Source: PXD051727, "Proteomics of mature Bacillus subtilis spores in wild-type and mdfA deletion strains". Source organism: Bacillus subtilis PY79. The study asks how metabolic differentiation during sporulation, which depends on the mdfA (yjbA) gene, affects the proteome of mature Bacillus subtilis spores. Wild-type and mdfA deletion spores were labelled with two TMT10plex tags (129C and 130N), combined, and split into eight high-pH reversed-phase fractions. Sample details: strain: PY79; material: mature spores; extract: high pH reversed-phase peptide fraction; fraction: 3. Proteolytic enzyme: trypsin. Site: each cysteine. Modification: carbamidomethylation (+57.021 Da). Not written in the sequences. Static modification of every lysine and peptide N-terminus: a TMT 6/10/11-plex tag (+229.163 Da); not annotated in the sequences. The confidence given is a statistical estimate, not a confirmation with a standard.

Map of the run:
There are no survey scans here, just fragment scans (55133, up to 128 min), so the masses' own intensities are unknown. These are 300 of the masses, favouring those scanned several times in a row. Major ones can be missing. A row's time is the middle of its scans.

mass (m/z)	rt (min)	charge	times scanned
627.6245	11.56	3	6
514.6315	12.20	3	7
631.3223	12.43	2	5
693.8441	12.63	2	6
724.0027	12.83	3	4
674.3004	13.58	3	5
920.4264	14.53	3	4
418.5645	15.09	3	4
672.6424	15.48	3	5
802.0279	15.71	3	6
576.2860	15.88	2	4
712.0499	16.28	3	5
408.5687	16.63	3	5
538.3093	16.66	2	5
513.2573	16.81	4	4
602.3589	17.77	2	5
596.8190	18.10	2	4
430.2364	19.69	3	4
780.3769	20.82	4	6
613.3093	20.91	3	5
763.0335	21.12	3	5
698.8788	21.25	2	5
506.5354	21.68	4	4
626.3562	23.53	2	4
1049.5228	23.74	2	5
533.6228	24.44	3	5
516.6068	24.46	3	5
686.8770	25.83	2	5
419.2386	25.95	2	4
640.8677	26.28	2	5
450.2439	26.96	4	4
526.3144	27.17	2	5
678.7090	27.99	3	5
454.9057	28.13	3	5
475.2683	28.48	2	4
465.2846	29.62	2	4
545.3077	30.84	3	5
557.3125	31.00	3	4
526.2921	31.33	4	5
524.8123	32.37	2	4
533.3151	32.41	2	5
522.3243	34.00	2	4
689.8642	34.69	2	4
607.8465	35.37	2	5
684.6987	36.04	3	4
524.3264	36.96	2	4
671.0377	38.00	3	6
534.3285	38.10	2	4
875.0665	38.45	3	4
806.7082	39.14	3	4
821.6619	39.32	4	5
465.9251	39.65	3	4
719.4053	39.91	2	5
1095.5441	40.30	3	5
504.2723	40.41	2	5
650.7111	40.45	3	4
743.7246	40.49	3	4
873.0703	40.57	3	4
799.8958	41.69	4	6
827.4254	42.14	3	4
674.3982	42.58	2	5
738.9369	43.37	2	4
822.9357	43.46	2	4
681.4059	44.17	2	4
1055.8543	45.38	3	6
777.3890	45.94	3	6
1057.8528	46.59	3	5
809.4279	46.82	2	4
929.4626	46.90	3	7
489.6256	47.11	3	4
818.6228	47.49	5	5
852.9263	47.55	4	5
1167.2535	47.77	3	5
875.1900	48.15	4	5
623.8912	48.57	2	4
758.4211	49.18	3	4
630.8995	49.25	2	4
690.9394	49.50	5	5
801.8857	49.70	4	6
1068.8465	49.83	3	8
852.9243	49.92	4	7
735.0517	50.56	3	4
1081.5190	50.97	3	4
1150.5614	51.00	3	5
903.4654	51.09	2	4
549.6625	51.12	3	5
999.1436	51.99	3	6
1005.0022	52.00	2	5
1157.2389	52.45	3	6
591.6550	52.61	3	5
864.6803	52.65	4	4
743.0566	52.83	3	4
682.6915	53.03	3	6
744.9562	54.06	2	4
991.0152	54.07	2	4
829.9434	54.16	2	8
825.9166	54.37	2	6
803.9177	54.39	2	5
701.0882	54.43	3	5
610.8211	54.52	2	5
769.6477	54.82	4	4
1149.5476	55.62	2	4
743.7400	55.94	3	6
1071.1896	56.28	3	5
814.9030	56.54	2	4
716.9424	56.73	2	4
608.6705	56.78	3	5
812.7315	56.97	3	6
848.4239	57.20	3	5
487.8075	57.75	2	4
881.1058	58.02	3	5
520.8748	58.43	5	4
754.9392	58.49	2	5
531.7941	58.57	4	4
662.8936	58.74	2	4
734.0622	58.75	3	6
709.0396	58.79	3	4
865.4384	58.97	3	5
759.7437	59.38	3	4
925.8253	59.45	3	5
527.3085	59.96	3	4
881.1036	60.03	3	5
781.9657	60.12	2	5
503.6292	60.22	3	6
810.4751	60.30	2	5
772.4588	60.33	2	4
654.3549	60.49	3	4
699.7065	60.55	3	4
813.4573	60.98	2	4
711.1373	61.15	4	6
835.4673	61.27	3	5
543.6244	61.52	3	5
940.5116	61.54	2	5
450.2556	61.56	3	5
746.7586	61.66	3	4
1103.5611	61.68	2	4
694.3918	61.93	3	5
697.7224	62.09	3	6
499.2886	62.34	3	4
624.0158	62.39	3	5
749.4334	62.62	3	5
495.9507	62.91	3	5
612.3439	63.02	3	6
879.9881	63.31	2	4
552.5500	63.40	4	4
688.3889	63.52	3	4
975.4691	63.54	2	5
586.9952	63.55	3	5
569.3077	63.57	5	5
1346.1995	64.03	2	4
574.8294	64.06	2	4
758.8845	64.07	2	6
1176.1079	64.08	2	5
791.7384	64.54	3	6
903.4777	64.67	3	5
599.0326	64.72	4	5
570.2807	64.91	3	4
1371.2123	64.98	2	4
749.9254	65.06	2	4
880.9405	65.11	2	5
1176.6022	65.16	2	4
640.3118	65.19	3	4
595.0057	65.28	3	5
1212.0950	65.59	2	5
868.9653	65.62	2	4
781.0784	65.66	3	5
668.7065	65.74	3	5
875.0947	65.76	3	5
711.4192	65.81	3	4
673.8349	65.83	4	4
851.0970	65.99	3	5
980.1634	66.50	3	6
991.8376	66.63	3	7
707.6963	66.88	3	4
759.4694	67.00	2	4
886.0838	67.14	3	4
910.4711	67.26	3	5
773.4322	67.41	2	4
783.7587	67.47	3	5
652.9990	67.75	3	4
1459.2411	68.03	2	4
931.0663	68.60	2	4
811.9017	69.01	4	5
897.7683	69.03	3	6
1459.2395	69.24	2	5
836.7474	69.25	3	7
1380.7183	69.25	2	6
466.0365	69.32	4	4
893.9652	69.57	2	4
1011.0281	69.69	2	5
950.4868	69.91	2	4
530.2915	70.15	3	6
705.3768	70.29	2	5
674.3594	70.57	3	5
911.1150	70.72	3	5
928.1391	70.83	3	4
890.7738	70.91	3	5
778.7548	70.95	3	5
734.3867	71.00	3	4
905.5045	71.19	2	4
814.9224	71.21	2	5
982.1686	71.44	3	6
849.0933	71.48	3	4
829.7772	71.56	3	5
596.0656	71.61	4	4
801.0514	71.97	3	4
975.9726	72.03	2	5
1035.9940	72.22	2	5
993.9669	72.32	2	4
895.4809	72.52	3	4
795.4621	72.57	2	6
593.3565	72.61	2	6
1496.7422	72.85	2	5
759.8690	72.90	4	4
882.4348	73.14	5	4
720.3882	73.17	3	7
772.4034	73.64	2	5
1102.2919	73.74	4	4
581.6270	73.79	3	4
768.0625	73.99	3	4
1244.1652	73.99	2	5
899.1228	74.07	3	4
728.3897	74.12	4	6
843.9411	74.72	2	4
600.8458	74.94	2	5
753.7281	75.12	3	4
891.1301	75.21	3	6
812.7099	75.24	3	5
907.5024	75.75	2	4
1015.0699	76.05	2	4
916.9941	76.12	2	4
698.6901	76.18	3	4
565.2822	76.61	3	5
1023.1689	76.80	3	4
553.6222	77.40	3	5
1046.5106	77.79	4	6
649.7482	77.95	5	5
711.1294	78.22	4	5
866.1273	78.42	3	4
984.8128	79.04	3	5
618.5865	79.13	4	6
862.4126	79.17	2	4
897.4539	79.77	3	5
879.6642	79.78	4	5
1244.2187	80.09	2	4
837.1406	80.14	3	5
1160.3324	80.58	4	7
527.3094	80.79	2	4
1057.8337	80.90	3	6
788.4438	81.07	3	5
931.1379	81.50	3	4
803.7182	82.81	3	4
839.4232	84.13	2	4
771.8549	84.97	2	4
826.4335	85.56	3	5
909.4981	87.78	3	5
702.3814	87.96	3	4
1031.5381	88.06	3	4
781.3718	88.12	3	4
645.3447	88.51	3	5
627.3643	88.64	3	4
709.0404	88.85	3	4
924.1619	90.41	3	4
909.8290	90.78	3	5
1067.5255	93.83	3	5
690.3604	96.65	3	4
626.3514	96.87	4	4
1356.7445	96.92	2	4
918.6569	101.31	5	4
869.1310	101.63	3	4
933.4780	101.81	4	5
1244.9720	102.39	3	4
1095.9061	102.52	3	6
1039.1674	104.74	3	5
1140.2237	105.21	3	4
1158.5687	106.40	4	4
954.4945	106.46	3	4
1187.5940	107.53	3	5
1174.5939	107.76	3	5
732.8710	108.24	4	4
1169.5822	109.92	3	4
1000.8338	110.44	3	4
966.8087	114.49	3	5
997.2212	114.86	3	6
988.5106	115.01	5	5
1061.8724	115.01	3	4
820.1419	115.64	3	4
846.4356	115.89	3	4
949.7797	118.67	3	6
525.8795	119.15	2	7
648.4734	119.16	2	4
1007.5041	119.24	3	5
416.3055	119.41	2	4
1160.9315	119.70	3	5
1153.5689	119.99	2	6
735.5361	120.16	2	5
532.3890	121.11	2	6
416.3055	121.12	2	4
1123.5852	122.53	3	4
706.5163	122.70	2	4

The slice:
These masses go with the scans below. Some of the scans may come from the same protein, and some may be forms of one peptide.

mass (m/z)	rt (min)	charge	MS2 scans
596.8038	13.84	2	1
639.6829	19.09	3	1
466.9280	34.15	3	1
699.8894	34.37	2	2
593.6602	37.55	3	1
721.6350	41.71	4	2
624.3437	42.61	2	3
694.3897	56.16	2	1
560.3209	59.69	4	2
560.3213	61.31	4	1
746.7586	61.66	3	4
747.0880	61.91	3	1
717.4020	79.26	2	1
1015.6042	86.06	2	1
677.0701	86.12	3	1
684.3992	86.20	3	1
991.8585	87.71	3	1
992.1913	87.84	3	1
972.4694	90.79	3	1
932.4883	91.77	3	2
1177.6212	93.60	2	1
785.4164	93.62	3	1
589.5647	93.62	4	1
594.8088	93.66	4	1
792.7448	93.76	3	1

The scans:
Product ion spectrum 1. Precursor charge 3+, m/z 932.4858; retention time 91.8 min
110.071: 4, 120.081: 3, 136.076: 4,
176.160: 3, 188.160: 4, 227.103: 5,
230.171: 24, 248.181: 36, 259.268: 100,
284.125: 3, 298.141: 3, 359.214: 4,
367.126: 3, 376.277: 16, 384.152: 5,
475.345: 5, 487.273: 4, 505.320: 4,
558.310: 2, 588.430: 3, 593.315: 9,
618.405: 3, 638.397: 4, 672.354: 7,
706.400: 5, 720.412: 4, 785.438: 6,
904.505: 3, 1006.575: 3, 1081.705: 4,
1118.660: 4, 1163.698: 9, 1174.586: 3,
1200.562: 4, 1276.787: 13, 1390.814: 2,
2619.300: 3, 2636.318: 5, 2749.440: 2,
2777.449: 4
Identified fragments: 230.171: cleaved tag; 376.277: y1; 1163.698: y7; 672.354: b4; 785.438: b5; 505.320: y2; 359.214: b1; 136.076: immonium Y; 487.273: b2; 120.081: immonium F; 618.405: y3; 558.310: b3
Peptide call: EQANLFYEYEDERFLIEK as its M+1 isotope (0.99)
From: Putative cysteine ligase BshC (bshC, P55342)

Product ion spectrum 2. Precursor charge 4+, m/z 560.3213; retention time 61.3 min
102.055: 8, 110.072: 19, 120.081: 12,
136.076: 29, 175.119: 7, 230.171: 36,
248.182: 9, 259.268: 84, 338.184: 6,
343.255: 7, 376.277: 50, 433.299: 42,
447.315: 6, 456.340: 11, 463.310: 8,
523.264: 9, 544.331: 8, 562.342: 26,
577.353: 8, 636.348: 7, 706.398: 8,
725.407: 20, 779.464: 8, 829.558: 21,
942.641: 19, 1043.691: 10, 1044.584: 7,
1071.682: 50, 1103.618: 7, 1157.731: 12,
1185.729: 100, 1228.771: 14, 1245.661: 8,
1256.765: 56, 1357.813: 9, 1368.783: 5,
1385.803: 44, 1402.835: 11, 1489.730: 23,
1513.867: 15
Identified fragments: 1185.729: b6; 1256.765: b7; 376.277: y1; 1071.682: b5; 1385.803: b8; 433.299: y2; 230.171: cleaved tag; 136.076: immonium Y; 562.342: y3; 829.558: b3; 725.407: y4; 942.641: b4; 1513.867: b9; 1228.771: a7; 1157.731: a6; 1043.691: a5; 1357.813: a8; 544.331: y3-H2O; 102.055: immonium E; 463.310: b4-NH3 2+; 1368.783: b8-NH3
Peptide call: KLELENAEQYEGK (0.98)
From: Ferredoxin--NADP reductase 2 (yumC, O05268)

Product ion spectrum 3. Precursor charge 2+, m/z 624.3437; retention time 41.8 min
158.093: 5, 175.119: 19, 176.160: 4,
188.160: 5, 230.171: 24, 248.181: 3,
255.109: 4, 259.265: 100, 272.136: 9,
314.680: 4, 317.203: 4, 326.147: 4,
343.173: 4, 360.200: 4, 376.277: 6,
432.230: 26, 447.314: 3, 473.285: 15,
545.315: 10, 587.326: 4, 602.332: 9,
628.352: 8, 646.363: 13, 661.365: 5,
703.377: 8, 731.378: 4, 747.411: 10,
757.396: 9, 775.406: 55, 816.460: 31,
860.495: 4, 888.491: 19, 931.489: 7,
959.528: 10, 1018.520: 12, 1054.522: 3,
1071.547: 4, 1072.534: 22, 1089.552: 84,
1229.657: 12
Identified fragments: 775.406: b5; 816.460: y7; 432.230: b2; 230.171: cleaved tag; 175.119: y1; 888.491: b6; 473.285: y4; 646.363: b4; 545.315: b3; 747.411: a5; 959.528: b7; 602.332: y5; 757.396: b5-H2O; 272.136: y2-NH3; 628.352: b4-H2O; 703.377: y6; 931.489: y8; 158.093: y1-NH3; 860.495: a6; 317.203: b1; 343.173: y3-NH3; 360.200: y3
Peptide call: SDLTELANR (0.99)
From: Probable metallo-hydrolase YflN (yflN, O34409)

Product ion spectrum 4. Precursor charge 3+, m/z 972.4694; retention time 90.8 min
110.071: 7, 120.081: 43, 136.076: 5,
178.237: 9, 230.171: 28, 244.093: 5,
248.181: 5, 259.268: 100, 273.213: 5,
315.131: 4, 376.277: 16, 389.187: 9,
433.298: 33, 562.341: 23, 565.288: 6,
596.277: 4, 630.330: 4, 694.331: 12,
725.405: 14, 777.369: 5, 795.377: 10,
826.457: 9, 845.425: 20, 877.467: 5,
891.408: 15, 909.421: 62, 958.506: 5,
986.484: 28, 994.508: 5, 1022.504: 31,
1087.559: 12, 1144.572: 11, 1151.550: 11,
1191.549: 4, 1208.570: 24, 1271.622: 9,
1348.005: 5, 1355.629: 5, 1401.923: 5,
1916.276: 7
Identified fragments: 909.421: b6; 120.081: immonium F; 433.298: y2; 1022.504: b7; 230.171: cleaved tag; 986.484: y6; 1208.570: b9; 562.341: y3; 845.425: b6-CH4SO; 376.277: y1; 891.408: b6-H2O; 725.405: y4; 694.331: b4; 1144.572: b9-CH4SO; 1151.550: b8; 795.377: b5; 826.457: y5; 1271.622: y9; 565.288: b3; 244.093: internal AGD; 994.508: a7; 777.369: b5-H2O; 1355.629: b10; 136.076: immonium Y; 958.506: b7-CH4SO; 1191.549: b9-NH3; 630.330: b4-CH4SO; 315.131: internal AAGD
Peptide call: STM[Oxidation]ETNIEGFFAAGDICTYEGK (0.99)
From: Ferredoxin--NADP reductase 2 (yumC, O05268)

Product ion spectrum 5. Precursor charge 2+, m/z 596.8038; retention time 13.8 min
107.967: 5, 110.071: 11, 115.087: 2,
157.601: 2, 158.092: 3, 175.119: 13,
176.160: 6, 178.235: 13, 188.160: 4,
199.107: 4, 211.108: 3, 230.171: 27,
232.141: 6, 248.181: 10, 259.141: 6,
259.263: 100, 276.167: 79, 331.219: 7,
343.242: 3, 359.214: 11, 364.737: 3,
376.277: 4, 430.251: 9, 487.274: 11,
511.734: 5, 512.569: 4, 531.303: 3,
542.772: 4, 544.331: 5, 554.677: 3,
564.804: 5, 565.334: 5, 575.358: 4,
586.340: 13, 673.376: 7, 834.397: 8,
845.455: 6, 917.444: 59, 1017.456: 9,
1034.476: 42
Identified fragments: 276.167: y2; 917.444: b7; 230.171: cleaved tag; 175.119: y1; 586.340: b4; 359.214: b1; 487.274: b3; 430.251: b2; 834.397: y8; 673.376: b5; 331.219: a1; 259.141: y2-NH3; 158.092: y1-NH3
Peptide call: EAGVSEDTR (0.99)
From: Small ribosomal subunit protein uS13 (rpsM, P20282)

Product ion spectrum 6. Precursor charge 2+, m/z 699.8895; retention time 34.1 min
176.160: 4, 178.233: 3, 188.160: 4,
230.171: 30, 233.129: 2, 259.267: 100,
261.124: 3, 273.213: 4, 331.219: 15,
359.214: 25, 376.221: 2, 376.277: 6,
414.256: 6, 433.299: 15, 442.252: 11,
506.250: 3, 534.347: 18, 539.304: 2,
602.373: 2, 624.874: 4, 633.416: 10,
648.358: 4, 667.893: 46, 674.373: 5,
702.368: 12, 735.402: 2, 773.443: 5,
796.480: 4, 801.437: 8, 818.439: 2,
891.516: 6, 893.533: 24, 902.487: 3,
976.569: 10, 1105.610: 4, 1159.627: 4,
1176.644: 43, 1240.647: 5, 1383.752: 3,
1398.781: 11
Identified fragments: 667.893: p-CH4SO 2+; 230.171: cleaved tag; 359.214: b1; 893.533: y6; 534.347: y3; 331.219: a1; 433.299: y2; 702.368: b4-CH4SO; 1398.781: p; 442.252: b2-CH4SO; 633.416: y4; 976.569: y7-CH4SO; 801.437: b5-CH4SO; 376.277: y1; 796.480: y5; 902.487: b6-CH4SO; 506.250: b2; 539.304: b3-CH4SO
Peptide call: EM[Oxidation]PYVTGK (0.99)
From: Probable metallo-hydrolase YflN (yflN, O34409)

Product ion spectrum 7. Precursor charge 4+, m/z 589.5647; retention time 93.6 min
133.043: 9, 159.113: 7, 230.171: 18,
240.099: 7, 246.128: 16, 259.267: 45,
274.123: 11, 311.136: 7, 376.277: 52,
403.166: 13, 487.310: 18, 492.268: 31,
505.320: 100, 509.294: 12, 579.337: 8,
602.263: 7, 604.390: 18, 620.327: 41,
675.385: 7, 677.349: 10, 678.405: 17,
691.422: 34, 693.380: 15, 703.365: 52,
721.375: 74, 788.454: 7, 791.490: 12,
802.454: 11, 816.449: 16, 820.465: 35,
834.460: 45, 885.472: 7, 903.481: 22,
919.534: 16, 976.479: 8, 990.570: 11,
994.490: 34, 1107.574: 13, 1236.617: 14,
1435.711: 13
Identified fragments: 505.320: y2; 721.375: b4; 376.277: y1; 703.365: b4-H2O; 834.460: b5; 620.327: b3; 820.465: y5; 691.422: y4; 994.490: b6; 492.268: b2; 230.171: cleaved tag; 604.390: y3; 487.310: y2-H2O; 246.128: internal IC-CO; 919.534: y6; 816.449: b5-H2O; 693.380: a4; 1236.617: b8; 1435.711: b10; 403.166: internal CLE; 1107.574: b7; 274.123: internal IC; 802.454: y5-H2O; 990.570: y7; 133.043: immonium C(cam); 976.479: b6-H2O
Peptide call: FDQTICLEQAVESVEK as its M+1 isotope (0.99)
From: Ferredoxin--NADP reductase 2 (yumC, O05268)

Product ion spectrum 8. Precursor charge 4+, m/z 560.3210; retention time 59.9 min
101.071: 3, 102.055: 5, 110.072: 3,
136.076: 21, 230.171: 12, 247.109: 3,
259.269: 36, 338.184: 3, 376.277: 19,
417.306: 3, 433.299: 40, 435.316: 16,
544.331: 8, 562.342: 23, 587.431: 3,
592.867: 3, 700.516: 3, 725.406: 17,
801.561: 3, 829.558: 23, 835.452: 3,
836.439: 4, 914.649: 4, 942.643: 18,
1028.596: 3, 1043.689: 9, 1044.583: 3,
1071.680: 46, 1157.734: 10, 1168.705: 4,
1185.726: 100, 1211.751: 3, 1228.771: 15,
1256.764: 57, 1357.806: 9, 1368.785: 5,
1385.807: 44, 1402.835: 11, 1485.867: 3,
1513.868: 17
Same precursor as scan 2. Recurring here: that scan's b6, b7, b8, b9, y1, y2, y3 and y4.
Identified fragments: 1185.726: b6; 1256.764: b7; 1071.680: b5; 1385.807: b8; 433.299: y2; 829.558: b3; 562.342: y3; 136.076: immonium Y; 376.277: y1; 942.643: b4; 1513.868: b9; 725.406: y4; 1228.771: a7; 230.171: cleaved tag; 1157.734: a6; 1357.806: a8; 1043.689: a5; 544.331: y3-H2O; 102.055: immonium E; 1368.785: b8-NH3; 914.649: a4; 1168.705: b6-NH3; 836.439: y5-NH3; 101.071: immonium Q; 801.561: a3; 835.452: y5-H2O; 587.431: b1; 700.516: b2; 1485.867: a9
Peptide call: KLELENAEQYEGK (0.99)
From: Ferredoxin--NADP reductase 2 (yumC, O05268)

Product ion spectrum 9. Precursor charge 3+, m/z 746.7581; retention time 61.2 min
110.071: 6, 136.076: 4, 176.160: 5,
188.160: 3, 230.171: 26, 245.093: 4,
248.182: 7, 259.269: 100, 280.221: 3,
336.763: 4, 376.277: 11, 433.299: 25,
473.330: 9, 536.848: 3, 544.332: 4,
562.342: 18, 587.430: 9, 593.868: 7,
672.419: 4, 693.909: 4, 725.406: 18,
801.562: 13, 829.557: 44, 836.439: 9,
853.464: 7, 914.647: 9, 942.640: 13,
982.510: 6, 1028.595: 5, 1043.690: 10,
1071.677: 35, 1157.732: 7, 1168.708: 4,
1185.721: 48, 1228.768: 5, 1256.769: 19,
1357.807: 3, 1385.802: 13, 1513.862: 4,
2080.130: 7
Same neutral mass as scan 8, at another charge. Shared peaks include that scan's b6, b7, b8, b9, y1, y2, y3 and y4.
Identified fragments: 1185.721: b6; 829.557: b3; 1071.677: b5; 230.171: cleaved tag; 433.299: y2; 1256.769: b7; 562.342: y3; 725.406: y4; 801.562: a3; 942.640: b4; 1385.802: b8; 376.277: y1; 1043.690: a5; 587.430: b1; 914.647: a4; 836.439: y5-NH3; 853.464: y5; 1157.732: a6; 982.510: y6; 1228.768: a7; 136.076: immonium Y; 1513.862: b9; 544.332: y3-H2O; 1168.708: b6-NH3; 1357.807: a8
Peptide call: KLELENAEQYEGK (0.99)
From: Ferredoxin--NADP reductase 2 (yumC, O05268)

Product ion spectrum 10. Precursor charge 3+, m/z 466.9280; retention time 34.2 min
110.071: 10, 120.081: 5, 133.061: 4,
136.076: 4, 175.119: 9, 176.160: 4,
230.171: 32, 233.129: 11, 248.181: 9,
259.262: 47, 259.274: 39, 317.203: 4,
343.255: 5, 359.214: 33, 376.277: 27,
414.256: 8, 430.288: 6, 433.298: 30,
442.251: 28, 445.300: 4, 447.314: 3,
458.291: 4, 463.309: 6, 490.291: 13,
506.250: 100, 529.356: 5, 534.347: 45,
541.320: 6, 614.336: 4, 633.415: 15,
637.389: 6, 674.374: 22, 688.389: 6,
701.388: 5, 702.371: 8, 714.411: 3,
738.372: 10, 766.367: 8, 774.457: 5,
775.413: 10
The same neutral mass as scan 6, in a different charge state and at about the same time. The peaks in common include that scan's b1, b2, y1, y2, y3 and y4.
Identified fragments: 506.250: b2; 534.347: y3; 359.214: b1; 230.171: cleaved tag; 433.298: y2; 442.251: b2-CH4SO; 376.277: y1; 633.415: y4; 738.372: a4; 766.367: b4; 702.371: b4-CH4SO; 136.076: immonium Y
Peptide call: EM[Oxidation]PYVTGK (0.99)
From: Probable metallo-hydrolase YflN (yflN, O34409)

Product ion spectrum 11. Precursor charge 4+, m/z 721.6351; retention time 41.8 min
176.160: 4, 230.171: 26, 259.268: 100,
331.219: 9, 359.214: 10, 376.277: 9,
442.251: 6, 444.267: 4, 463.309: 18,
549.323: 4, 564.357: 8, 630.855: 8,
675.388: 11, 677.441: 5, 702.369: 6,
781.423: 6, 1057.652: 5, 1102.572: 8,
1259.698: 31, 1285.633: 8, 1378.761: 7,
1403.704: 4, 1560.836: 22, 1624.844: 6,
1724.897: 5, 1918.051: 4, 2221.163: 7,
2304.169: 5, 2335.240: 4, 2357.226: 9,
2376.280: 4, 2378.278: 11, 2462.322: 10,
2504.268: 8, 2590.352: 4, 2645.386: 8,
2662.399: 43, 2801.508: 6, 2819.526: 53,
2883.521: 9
Compared with scan 6, this peptide measures about 1484.75 Da heavier. Recurring here: scan 6's b1 and y1. Shifted by that mass: scan 6's y2 to 1918.051 (y13 here), y6 to 2378.278 (y17 here).
Identified fragments: 1259.698: y9; 230.171: cleaved tag; 1560.836: b10-CH4SO; 463.309: y2; 2378.278: y17; 675.388: y4; 359.214: b1; 331.219: a1; 376.277: y1; 2357.226: b17-CH4SO; 2883.521: p; 442.251: b2-CH4SO; 1624.844: b10; 702.369: b4-CH4SO; 1918.051: y13
Peptide call: EM[Oxidation]PYVTGKEDYPPARPDSK (0.90)
From: Probable metallo-hydrolase YflN (yflN, O34409)

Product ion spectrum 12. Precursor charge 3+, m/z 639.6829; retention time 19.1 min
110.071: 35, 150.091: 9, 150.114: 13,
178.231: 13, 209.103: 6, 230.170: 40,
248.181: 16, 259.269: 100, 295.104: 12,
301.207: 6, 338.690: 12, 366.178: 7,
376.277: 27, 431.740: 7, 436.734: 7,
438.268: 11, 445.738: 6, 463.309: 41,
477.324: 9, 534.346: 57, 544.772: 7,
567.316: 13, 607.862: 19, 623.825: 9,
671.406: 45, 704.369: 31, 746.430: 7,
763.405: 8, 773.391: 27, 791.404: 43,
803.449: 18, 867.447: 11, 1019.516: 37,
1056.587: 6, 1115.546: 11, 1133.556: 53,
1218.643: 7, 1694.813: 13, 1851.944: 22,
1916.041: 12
Identified fragments: 534.346: y3; 1133.556: b8; 671.406: y4; 791.404: b5; 463.309: y2; 230.170: cleaved tag; 1019.516: b7; 110.071: immonium H; 704.369: b4; 773.391: b5-H2O; 376.277: y1; 567.316: b3; 1115.546: b8-H2O; 438.268: b2; 623.825: b9 2+; 763.405: a5; 436.734: b6-H2O 2+; 301.207: b1; 209.103: internal HA; 445.738: b6 2+
Peptide call: AHEHSVENLHASK (0.99)
From: Ferredoxin--NADP reductase 2 (yumC, O05268)

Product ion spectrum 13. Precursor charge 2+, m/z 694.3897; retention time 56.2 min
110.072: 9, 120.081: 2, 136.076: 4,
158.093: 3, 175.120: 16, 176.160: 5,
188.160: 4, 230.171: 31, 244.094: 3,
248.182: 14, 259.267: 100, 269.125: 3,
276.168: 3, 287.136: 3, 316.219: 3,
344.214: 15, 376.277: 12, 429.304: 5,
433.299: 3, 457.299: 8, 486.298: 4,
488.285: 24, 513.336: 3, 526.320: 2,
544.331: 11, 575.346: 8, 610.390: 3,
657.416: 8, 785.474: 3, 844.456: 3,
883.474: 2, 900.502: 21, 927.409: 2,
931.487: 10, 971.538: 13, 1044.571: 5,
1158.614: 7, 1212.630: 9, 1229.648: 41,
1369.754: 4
Identified fragments: 230.171: cleaved tag; 488.285: y4; 900.502: b6; 175.120: y1; 344.214: b1; 971.538: b7; 544.331: b3; 931.487: y8; 657.416: b4; 457.299: b2; 1044.571: y9; 429.304: a2; 785.474: b5; 316.219: a1; 287.136: y2-NH3; 844.456: y7; 158.093: y1-NH3; 526.320: b3-H2O; 883.474: b6-NH3
Peptide call: NISLQDAIER (0.99)
From: Putative cysteine ligase BshC (bshC, P55342)

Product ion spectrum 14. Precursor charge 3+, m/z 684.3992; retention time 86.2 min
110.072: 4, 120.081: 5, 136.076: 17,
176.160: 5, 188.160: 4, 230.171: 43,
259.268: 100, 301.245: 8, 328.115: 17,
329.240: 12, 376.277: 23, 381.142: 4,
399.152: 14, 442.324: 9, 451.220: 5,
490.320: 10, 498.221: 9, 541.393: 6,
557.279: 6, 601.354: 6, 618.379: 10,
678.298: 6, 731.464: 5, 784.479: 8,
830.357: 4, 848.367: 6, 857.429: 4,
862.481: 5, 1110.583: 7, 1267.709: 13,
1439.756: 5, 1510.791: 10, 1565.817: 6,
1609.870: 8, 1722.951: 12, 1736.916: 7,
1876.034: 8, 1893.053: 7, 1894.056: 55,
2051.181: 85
Identified fragments: 2051.181: p; 230.171: cleaved tag; 376.277: y1; 1267.709: y9; 329.240: b1; 1722.951: y14; 1510.791: y12; 442.324: b2; 784.479: b6; 1609.870: y13; 301.245: a1; 541.393: b3; 1439.756: y11
Peptide call: VLVAGDAVITVEQEK + a sodium ion in place of a proton (+21.982 Da) (site open) (0.40)
From: Probable metallo-hydrolase YflN (yflN, O34409), if the peptide is right

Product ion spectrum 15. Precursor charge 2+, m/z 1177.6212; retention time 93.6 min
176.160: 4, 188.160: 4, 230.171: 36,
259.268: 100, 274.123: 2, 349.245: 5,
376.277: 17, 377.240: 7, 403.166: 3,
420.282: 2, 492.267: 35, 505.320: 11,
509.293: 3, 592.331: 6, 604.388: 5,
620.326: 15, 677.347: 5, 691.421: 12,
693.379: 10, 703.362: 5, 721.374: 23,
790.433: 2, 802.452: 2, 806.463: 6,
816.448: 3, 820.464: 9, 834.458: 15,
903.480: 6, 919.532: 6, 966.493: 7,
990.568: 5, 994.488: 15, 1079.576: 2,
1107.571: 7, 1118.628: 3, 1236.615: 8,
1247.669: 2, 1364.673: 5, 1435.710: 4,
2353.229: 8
Identified fragments: 230.171: cleaved tag; 492.267: b2; 721.374: b4; 376.277: y1; 834.458: b5; 994.488: b6; 620.326: b3; 691.421: y4; 505.320: y2; 693.379: a4; 820.464: y5; 1236.615: b8; 377.240: b1; 1107.571: b7; 966.493: a6; 806.463: a5; 919.532: y6; 592.331: a3; 703.362: b4-H2O; 990.568: y7; 349.245: a1; 604.388: y3; 1364.673: b9; 1435.710: b10; 816.448: b5-H2O; 1118.628: y8; 403.166: internal CLE; 1247.669: y9; 274.123: internal IC; 802.452: y5-H2O; 1079.576: a7
Peptide call: FDQTICLEQAVESVEK (0.99)
From: Ferredoxin--NADP reductase 2 (yumC, O05268)

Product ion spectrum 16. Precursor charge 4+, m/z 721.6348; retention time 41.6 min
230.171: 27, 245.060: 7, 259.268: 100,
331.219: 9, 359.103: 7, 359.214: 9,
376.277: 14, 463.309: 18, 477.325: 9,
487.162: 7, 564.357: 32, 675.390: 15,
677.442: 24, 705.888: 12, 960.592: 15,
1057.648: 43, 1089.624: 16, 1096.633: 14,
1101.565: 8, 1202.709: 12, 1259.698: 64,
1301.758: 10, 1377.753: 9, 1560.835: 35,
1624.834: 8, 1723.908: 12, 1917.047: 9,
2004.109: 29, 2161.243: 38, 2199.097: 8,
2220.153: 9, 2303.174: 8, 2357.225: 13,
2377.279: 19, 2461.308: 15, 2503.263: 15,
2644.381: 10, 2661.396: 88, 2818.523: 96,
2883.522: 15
The same precursor as scan 11 and at about the same time. The peaks in common include that scan's b1, b10, y1, y2, y4 and y9.
Identified fragments: 1259.698: y9; 1560.835: b10-CH4SO; 230.171: cleaved tag; 463.309: y2; 2461.308: y18-CH4SO; 2883.522: p; 675.390: y4; 1096.633: y8; 376.277: y1; 2357.225: b17-CH4SO; 1723.908: b11-CH4SO; 359.214: b1; 331.219: a1; 1624.834: b10
Peptide call: EM[Oxidation]PYVTGKEDYPPARPDSK (0.90)
From: Probable metallo-hydrolase YflN (yflN, O34409)

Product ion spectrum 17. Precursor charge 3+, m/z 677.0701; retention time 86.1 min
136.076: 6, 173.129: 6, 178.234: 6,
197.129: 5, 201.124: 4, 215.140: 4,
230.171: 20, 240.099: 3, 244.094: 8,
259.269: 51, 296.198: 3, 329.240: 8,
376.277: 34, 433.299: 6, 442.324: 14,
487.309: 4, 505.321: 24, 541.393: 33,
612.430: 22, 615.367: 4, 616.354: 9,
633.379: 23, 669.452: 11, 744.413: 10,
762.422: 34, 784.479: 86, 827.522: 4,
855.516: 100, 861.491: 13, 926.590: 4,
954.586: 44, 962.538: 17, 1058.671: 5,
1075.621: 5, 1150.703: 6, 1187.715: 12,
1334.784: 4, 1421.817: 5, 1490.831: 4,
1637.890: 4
Identified fragments: 855.516: b7; 784.479: b6; 954.586: b8; 762.422: y4; 376.277: y1; 541.393: b3; 505.321: y2; 633.379: y3; 612.430: b4; 230.171: cleaved tag; 962.538: y6; 442.324: b2; 861.491: y5; 669.452: b5; 744.413: y4-H2O; 616.354: y3-NH3; 329.240: b1; 244.094: internal AGD; 173.129: internal TV-CO; 1150.703: b10-H2O; 197.129: internal IT-H2O; 1075.621: y7; 827.522: a7; 615.367: y3-H2O; 201.124: internal TV; 487.309: y2-H2O; 926.590: a8; 215.140: internal IT
Peptide call: VLVAGDAVITVEQEK (0.99)
From: Probable metallo-hydrolase YflN (yflN, O34409)

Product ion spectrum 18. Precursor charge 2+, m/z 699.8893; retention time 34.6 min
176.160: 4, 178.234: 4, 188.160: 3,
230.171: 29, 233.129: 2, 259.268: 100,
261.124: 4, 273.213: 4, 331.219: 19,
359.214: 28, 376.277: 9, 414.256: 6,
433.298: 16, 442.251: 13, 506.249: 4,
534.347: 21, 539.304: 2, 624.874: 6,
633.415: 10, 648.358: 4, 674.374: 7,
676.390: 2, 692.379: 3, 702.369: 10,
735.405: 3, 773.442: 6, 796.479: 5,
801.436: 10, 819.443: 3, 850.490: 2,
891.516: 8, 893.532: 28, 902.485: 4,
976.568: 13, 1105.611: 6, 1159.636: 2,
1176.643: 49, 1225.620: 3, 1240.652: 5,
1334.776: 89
The same precursor as scan 6. Recurring here: scan 6's b1, b2, y1, y2, y3, y4, y5 and y6.
Identified fragments: 230.171: cleaved tag; 359.214: b1; 893.532: y6; 534.347: y3; 331.219: a1; 433.298: y2; 976.568: y7-CH4SO; 442.251: b2-CH4SO; 801.436: b5-CH4SO; 702.369: b4-CH4SO; 633.415: y4; 376.277: y1; 796.479: y5; 902.485: b6-CH4SO; 506.249: b2; 539.304: b3-CH4SO
Peptide call: EM[Oxidation]PYVTGK (0.99)
From: Probable metallo-hydrolase YflN (yflN, O34409)

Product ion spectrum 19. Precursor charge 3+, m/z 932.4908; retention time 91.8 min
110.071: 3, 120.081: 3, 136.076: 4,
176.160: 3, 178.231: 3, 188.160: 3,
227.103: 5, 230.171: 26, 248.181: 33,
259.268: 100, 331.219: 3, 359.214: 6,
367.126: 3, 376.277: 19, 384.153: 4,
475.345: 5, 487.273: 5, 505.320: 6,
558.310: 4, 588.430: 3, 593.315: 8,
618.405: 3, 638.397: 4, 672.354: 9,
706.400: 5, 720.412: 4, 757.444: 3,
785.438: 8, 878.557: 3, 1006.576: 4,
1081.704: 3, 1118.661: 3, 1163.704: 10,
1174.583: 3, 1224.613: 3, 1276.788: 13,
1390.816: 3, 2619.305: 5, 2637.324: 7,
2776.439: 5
Identified fragments: 230.171: cleaved tag; 376.277: y1; 1163.704: y7; 672.354: b4; 785.438: b5; 505.320: y2; 359.214: b1; 487.273: b2; 136.076: immonium Y; 558.310: b3; 618.405: y3; 878.557: y5; 120.081: immonium F; 331.219: a1; 1224.613: b8; 757.444: a5
Peptide call: EQANLFYEYEDERFLIEK as its M+1 isotope (0.90)
From: Putative cysteine ligase BshC (bshC, P55342)

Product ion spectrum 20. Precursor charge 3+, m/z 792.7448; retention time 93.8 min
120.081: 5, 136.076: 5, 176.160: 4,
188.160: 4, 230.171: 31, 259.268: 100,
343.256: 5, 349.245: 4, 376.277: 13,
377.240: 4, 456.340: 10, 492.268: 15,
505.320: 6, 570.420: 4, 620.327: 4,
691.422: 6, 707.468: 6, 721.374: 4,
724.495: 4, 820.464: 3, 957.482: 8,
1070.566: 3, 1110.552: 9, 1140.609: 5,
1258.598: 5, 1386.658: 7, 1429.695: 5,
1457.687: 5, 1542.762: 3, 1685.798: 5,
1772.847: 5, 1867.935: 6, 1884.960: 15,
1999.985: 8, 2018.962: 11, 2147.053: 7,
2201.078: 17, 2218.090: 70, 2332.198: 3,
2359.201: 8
Relative to scan 15, this peptide measures about 21.98 Da heavier. Recurring here: scan 15's b1, b2, b3, b4, y1, y2, y4 and y5. Shifted by that mass: scan 15's b8 to 1258.598, b9 to 1386.658, b10 to 1457.687.
Identified fragments: 230.171: cleaved tag; 492.268: b2; 1884.960: y14; 376.277: y1; 1999.985: y15; 1386.658: b9; 1867.935: y14-NH3; 505.320: y2; 691.422: y4; 1685.798: b12; 1429.695: a10; 1457.687: b10; 120.081: immonium F; 1258.598: b8; 1772.847: b13; 721.374: b4; 349.245: a1; 620.327: b3; 377.240: b1; 820.464: y5; 1542.762: y11
Peptide call: FDQTICLEQAVESVEK plus a sodium ion in place of a proton (+21.982 Da), site not determined (0.90)
From: Ferredoxin--NADP reductase 2 (yumC, O05268)

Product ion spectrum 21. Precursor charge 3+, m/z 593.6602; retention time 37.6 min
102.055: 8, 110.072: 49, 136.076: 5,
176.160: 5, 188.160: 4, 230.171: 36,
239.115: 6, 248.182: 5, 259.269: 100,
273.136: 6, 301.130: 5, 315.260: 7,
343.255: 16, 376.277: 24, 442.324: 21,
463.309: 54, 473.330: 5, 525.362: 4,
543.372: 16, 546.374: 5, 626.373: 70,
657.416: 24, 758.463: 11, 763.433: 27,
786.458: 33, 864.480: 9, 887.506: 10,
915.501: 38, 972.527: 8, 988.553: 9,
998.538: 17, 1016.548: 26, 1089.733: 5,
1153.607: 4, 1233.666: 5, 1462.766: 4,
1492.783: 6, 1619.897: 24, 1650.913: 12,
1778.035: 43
Identified fragments: 626.373: y3; 463.309: y2; 110.072: immonium H; 915.501: b6; 230.171: cleaved tag; 786.458: b5; 763.433: y4; 1016.548: b7; 376.277: y1; 657.416: b4; 442.324: b2; 998.538: b7-H2O; 343.255: b1; 543.372: b3; 758.463: a5; 887.506: a6; 988.553: a7; 864.480: y5; 102.055: immonium E; 315.260: a1; 273.136: internal HY-CO; 239.115: internal TH; 301.130: internal HY; 136.076: immonium Y; 525.362: b3-H2O; 1153.607: b8
Peptide call: LVTNEETHYSK (0.99)
From: Ferredoxin--NADP reductase 2 (yumC, O05268)

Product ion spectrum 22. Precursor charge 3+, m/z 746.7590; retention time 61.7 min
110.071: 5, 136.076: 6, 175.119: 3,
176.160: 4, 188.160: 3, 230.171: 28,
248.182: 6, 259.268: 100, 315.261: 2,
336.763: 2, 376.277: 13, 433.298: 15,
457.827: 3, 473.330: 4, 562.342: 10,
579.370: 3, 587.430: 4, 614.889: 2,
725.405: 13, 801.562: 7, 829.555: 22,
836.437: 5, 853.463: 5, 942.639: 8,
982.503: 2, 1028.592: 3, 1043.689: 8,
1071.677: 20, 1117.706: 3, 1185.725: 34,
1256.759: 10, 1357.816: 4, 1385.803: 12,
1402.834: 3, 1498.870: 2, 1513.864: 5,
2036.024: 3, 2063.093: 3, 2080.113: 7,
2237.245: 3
Same neutral mass as scan 8, in a different charge state, but 2 min later. The peaks in common include scan 8's b6, b7, b8, b9, y1, y2, y3 and y4.
Identified fragments: 1185.725: b6; 230.171: cleaved tag; 829.555: b3; 1071.677: b5; 433.298: y2; 376.277: y1; 725.405: y4; 1385.803: b8; 562.342: y3; 1256.759: b7; 1043.689: a5; 942.639: b4; 801.562: a3; 136.076: immonium Y; 836.437: y5-NH3; 1513.864: b9; 853.463: y5; 587.430: b1; 1357.816: a8; 982.503: y6
Peptide call: KLELENAEQYEGK (0.99)
From: Ferredoxin--NADP reductase 2 (yumC, O05268)

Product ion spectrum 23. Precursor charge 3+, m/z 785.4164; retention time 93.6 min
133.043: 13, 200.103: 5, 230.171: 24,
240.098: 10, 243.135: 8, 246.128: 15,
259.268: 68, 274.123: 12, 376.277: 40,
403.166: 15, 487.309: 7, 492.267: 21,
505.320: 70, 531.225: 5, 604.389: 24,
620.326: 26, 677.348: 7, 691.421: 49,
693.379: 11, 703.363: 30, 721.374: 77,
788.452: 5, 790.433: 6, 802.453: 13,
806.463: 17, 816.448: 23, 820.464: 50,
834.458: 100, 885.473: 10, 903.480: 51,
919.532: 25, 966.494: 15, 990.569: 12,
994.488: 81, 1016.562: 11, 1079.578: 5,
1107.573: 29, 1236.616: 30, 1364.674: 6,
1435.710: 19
Same neutral mass as scan 15, in a different charge state and at about the same time. The peaks in common include scan 15's b10, y1, y2, y3, y4, y5, y6 and y7.
Identified fragments: 834.458: b5; 994.488: b6; 721.374: b4; 505.320: y2; 820.464: y5; 691.421: y4; 376.277: y1; 703.363: b4-H2O; 1236.616: b8; 1107.573: b7; 620.326: b3; 919.532: y6; 230.171: cleaved tag; 604.389: y3; 816.448: b5-H2O; 492.267: b2; 1435.710: b10; 806.463: a5; 966.494: a6; 403.166: internal CLE; 246.128: internal IC-CO; 802.453: y5-H2O; 133.043: immonium C(cam); 274.123: internal IC; 990.569: y7; 693.379: a4; 243.135: internal LE; 487.309: y2-H2O; 1364.674: b9; 1079.578: a7; 200.103: internal QA; 531.225: internal CLEQ
Peptide call: FDQTICLEQAVESVEK (0.99)
From: Ferredoxin--NADP reductase 2 (yumC, O05268)

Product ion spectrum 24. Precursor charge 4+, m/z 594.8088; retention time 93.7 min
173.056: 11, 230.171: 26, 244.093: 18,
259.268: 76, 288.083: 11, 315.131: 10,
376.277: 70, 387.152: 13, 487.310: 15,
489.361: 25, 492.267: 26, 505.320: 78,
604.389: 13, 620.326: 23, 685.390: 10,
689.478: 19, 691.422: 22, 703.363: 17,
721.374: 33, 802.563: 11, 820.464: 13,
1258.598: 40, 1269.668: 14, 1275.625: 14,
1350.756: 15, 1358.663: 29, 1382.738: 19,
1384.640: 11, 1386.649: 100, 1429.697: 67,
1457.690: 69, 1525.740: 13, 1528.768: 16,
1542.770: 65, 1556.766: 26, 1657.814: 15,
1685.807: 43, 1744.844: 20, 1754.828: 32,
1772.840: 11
The same neutral mass as scan 20, in a different charge state and at about the same time. Recurring here: scan 20's b10, b12, b13, y1, y2, y4, y5 and y11.
Identified fragments: 1386.649: b9; 505.320: y2; 376.277: y1; 1457.690: b10; 1429.697: a10; 1542.770: y11; 1685.807: b12; 1258.598: b8; 721.374: b4; 1754.828: b13-H2O; 1358.663: a9; 230.171: cleaved tag; 492.267: b2; 1556.766: b11; 620.326: b3; 691.422: y4; 1744.844: a13; 1382.738: y10; 244.093: internal DQ; 703.363: b4-H2O; 1528.768: a11; 487.310: y2-H2O; 1657.814: a12; 820.464: y5; 604.389: y3; 1525.740: y11-NH3; 1772.840: b13
Peptide call: FDQTICLEQAVESVEK with a sodium ion in place of a proton (+21.982 Da); the site is not settled (0.90)
From: Ferredoxin--NADP reductase 2 (yumC, O05268)

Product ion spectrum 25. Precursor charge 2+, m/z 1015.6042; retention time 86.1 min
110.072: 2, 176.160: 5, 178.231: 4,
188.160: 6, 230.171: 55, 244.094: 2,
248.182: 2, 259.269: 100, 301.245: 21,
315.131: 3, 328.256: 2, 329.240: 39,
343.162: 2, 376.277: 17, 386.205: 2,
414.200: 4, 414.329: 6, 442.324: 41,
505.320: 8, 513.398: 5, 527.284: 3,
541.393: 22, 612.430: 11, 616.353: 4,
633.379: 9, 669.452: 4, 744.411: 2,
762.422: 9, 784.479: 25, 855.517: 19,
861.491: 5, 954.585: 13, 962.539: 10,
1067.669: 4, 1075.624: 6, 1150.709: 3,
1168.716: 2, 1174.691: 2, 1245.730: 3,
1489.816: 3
Identified fragments: 230.171: cleaved tag; 442.324: b2; 329.240: b1; 784.479: b6; 541.393: b3; 301.245: a1; 855.517: b7; 376.277: y1; 954.585: b8; 612.430: b4; 962.539: y6; 762.422: y4; 633.379: y3; 505.320: y2; 1075.624: y7; 414.329: a2; 861.491: y5; 513.398: a3; 1067.669: b9; 669.452: b5; 616.353: y3-NH3; 1150.709: b10-H2O; 315.131: internal AGDA; 1245.730: y9; 244.094: internal AGD; 744.411: y4-H2O; 1168.716: b10; 343.162: internal VAGD; 1174.691: y8
Peptide call: VLVAGDAVITVEQEK as its M+1 isotope (0.99)
From: Probable metallo-hydrolase YflN (yflN, O34409)

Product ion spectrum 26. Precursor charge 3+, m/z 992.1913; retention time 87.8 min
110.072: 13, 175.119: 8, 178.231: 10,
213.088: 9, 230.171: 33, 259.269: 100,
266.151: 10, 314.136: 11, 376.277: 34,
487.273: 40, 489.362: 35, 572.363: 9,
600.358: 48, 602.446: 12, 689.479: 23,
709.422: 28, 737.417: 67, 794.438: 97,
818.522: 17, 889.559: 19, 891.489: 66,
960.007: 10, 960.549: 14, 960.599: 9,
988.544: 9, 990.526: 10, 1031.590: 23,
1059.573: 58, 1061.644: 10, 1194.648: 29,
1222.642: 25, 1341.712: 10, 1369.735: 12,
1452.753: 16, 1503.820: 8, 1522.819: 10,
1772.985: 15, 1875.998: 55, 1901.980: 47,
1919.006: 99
Identified fragments: 794.438: b5; 737.417: b4; 891.489: b6; 1059.573: b8; 600.358: b3; 487.273: b2; 489.362: y2; 376.277: y1; 230.171: cleaved tag; 1194.648: a9; 709.422: a4; 1222.642: b9; 689.479: y4; 1031.590: a8; 889.559: y6; 818.522: y5; 1452.753: b11-H2O; 960.549: a7; 110.072: immonium H; 602.446: y3; 314.136: internal TPD; 266.151: internal PPA; 1061.644: y8; 572.363: a3; 960.599: y7; 988.544: b7; 213.088: internal PD; 1503.820: y12
Peptide call: QELHGPPAYFTPDTETAAESILK as its M+1 isotope (0.99)
From: Probable metallo-hydrolase YflN (yflN, O34409)

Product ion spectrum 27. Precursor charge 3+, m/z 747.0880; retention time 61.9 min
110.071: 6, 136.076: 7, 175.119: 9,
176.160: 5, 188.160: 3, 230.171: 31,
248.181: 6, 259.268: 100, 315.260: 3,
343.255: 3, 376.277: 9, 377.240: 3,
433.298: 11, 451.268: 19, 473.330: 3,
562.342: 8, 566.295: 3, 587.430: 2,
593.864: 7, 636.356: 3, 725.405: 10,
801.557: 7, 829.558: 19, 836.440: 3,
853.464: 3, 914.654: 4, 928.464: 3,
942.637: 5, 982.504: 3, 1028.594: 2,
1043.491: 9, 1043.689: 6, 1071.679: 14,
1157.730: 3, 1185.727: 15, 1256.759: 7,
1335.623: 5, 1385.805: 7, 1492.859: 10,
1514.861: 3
Identified fragments: 230.171: cleaved tag; 829.558: b3; 1185.727: b6; 1071.679: b5; 433.298: y2; 725.405: y4; 376.277: y1; 562.342: y3; 1385.805: b8; 1256.759: b7; 801.557: a3; 136.076: immonium Y; 1043.689: a5; 942.637: b4; 853.464: y5; 836.440: y5-NH3; 1157.730: a6; 982.504: y6; 587.430: b1
Peptide call: KLELENAEQYEGK as its M+1 isotope (0.90)
From: Ferredoxin--NADP reductase 2 (yumC, O05268)

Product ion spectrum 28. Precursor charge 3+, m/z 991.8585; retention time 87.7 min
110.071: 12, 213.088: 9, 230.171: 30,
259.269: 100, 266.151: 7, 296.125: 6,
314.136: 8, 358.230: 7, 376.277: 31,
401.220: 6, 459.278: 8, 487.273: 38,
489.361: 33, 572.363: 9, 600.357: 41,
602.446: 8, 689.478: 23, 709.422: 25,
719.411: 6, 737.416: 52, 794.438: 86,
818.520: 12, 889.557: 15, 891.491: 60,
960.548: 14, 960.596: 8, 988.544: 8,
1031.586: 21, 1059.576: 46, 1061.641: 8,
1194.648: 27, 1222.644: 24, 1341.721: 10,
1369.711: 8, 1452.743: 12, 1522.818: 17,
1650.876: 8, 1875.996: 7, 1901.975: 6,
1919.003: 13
Identified fragments: 794.438: b5; 891.491: b6; 737.416: b4; 1059.576: b8; 600.357: b3; 487.273: b2; 489.361: y2; 376.277: y1; 230.171: cleaved tag; 1194.648: a9; 709.422: a4; 1222.644: b9; 689.478: y4; 1031.586: a8; 889.557: y6; 960.548: a7; 818.520: y5; 110.071: immonium H; 1452.743: b11-H2O; 1341.721: a10; 572.363: a3; 213.088: internal PD; 960.596: y7; 602.446: y3; 988.544: b7; 1061.641: y8; 314.136: internal TPD; 459.278: a2; 1369.711: b10; 266.151: internal PPA; 358.230: b1; 719.411: b4-H2O; 296.125: internal TPD-H2O
Peptide call: QELHGPPAYFTPDTETAAESILK (0.99)
From: Probable metallo-hydrolase YflN (yflN, O34409)

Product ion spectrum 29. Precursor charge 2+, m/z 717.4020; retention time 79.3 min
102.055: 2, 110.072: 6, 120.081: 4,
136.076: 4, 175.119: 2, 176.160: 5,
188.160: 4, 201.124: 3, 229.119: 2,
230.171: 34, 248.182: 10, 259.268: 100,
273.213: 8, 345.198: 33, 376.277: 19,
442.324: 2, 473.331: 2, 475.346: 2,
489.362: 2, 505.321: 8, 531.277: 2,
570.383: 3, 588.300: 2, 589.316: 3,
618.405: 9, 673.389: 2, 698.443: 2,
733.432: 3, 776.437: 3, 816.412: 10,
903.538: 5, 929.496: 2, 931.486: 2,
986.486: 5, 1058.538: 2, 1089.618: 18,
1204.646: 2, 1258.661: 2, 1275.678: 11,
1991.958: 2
Identified fragments: 230.171: cleaved tag; 345.198: b1; 376.277: y1; 1089.618: y7; 816.412: b5; 618.405: y3; 505.321: y2; 903.538: y6; 733.432: y4; 531.277: b2; 588.300: b3; 929.496: b6; 1058.538: b7; 102.055: immonium E
Peptide call: N[Deamidated]WGLDIEK (0.99)
From: Ferredoxin--NADP reductase 2 (yumC, O05268)

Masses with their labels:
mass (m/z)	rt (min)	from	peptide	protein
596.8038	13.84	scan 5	EAGVSEDTR	rpsM
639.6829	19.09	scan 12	AHEHSVENLHASK	yumC
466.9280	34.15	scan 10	EM[Oxidation]PYVTGK	yflN
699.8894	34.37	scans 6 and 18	EM[Oxidation]PYVTGK	yflN
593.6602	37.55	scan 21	LVTNEETHYSK	yumC
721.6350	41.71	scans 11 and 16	EM[Oxidation]PYVTGKEDYPPARPDSK	yflN
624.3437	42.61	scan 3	SDLTELANR	yflN
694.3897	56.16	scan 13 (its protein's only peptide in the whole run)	NISLQDAIER	bshC (rests on one peptide)
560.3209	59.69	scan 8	KLELENAEQYEGK	yumC
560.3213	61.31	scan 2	KLELENAEQYEGK	yumC
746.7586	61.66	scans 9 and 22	KLELENAEQYEGK	yumC
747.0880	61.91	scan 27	KLELENAEQYEGK as its M+1 isotope	yumC
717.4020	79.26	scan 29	N[Deamidated]WGLDIEK	yumC
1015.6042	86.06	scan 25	VLVAGDAVITVEQEK as its M+1 isotope	yflN
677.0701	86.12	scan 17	VLVAGDAVITVEQEK	yflN
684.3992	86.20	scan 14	VLVAGDAVITVEQEK, carrying a sodium ion in place of a proton (+21.982 Da) at an undetermined site (only a guess)	yflN, if the peptide is right
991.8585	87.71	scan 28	QELHGPPAYFTPDTETAAESILK	yflN
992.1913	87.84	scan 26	QELHGPPAYFTPDTETAAESILK as its M+1 isotope	yflN
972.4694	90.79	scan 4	STM[Oxidation]ETNIEGFFAAGDICTYEGK	yumC
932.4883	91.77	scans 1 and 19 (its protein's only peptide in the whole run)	EQANLFYEYEDERFLIEK as its M+1 isotope	bshC (rests on one peptide)
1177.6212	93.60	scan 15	FDQTICLEQAVESVEK	yumC
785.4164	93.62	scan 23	FDQTICLEQAVESVEK	yumC
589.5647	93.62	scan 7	FDQTICLEQAVESVEK as its M+1 isotope	yumC
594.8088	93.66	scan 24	FDQTICLEQAVESVEK with a sodium ion in place of a proton (+21.982 Da); the site is not settled	yumC
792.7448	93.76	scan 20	FDQTICLEQAVESVEK with a sodium ion in place of a proton (+21.982 Da) (unlocalised)	yumC

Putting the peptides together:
- Scans 1, 13 and 19: 2 peptides of Putative cysteine ligase BshC (bshC, P55342). These scans cover residues 280-297 and 395-404 of its 539 residues.
- Scans 2, 4, 7, 8, 9, 12, 15, 20, 21, 22, 23, 24, 27 and 29: 6 peptides of Ferredoxin--NADP reductase 2 (yumC, O05268). These scans cover residues 80-95, 103-113, 128-140, 191-203, 257-264 and 271-292 of its 332 residues.
- Scans 3, 6, 10, 11, 16, 17, 18, 25, 26 and 28: 5 peptides of Probable metallo-hydrolase YflN (yflN, O34409). These scans cover residues 106-124, 183-197, 206-228 and 252-260 of its 264 residues. Scan 14 may belong here too.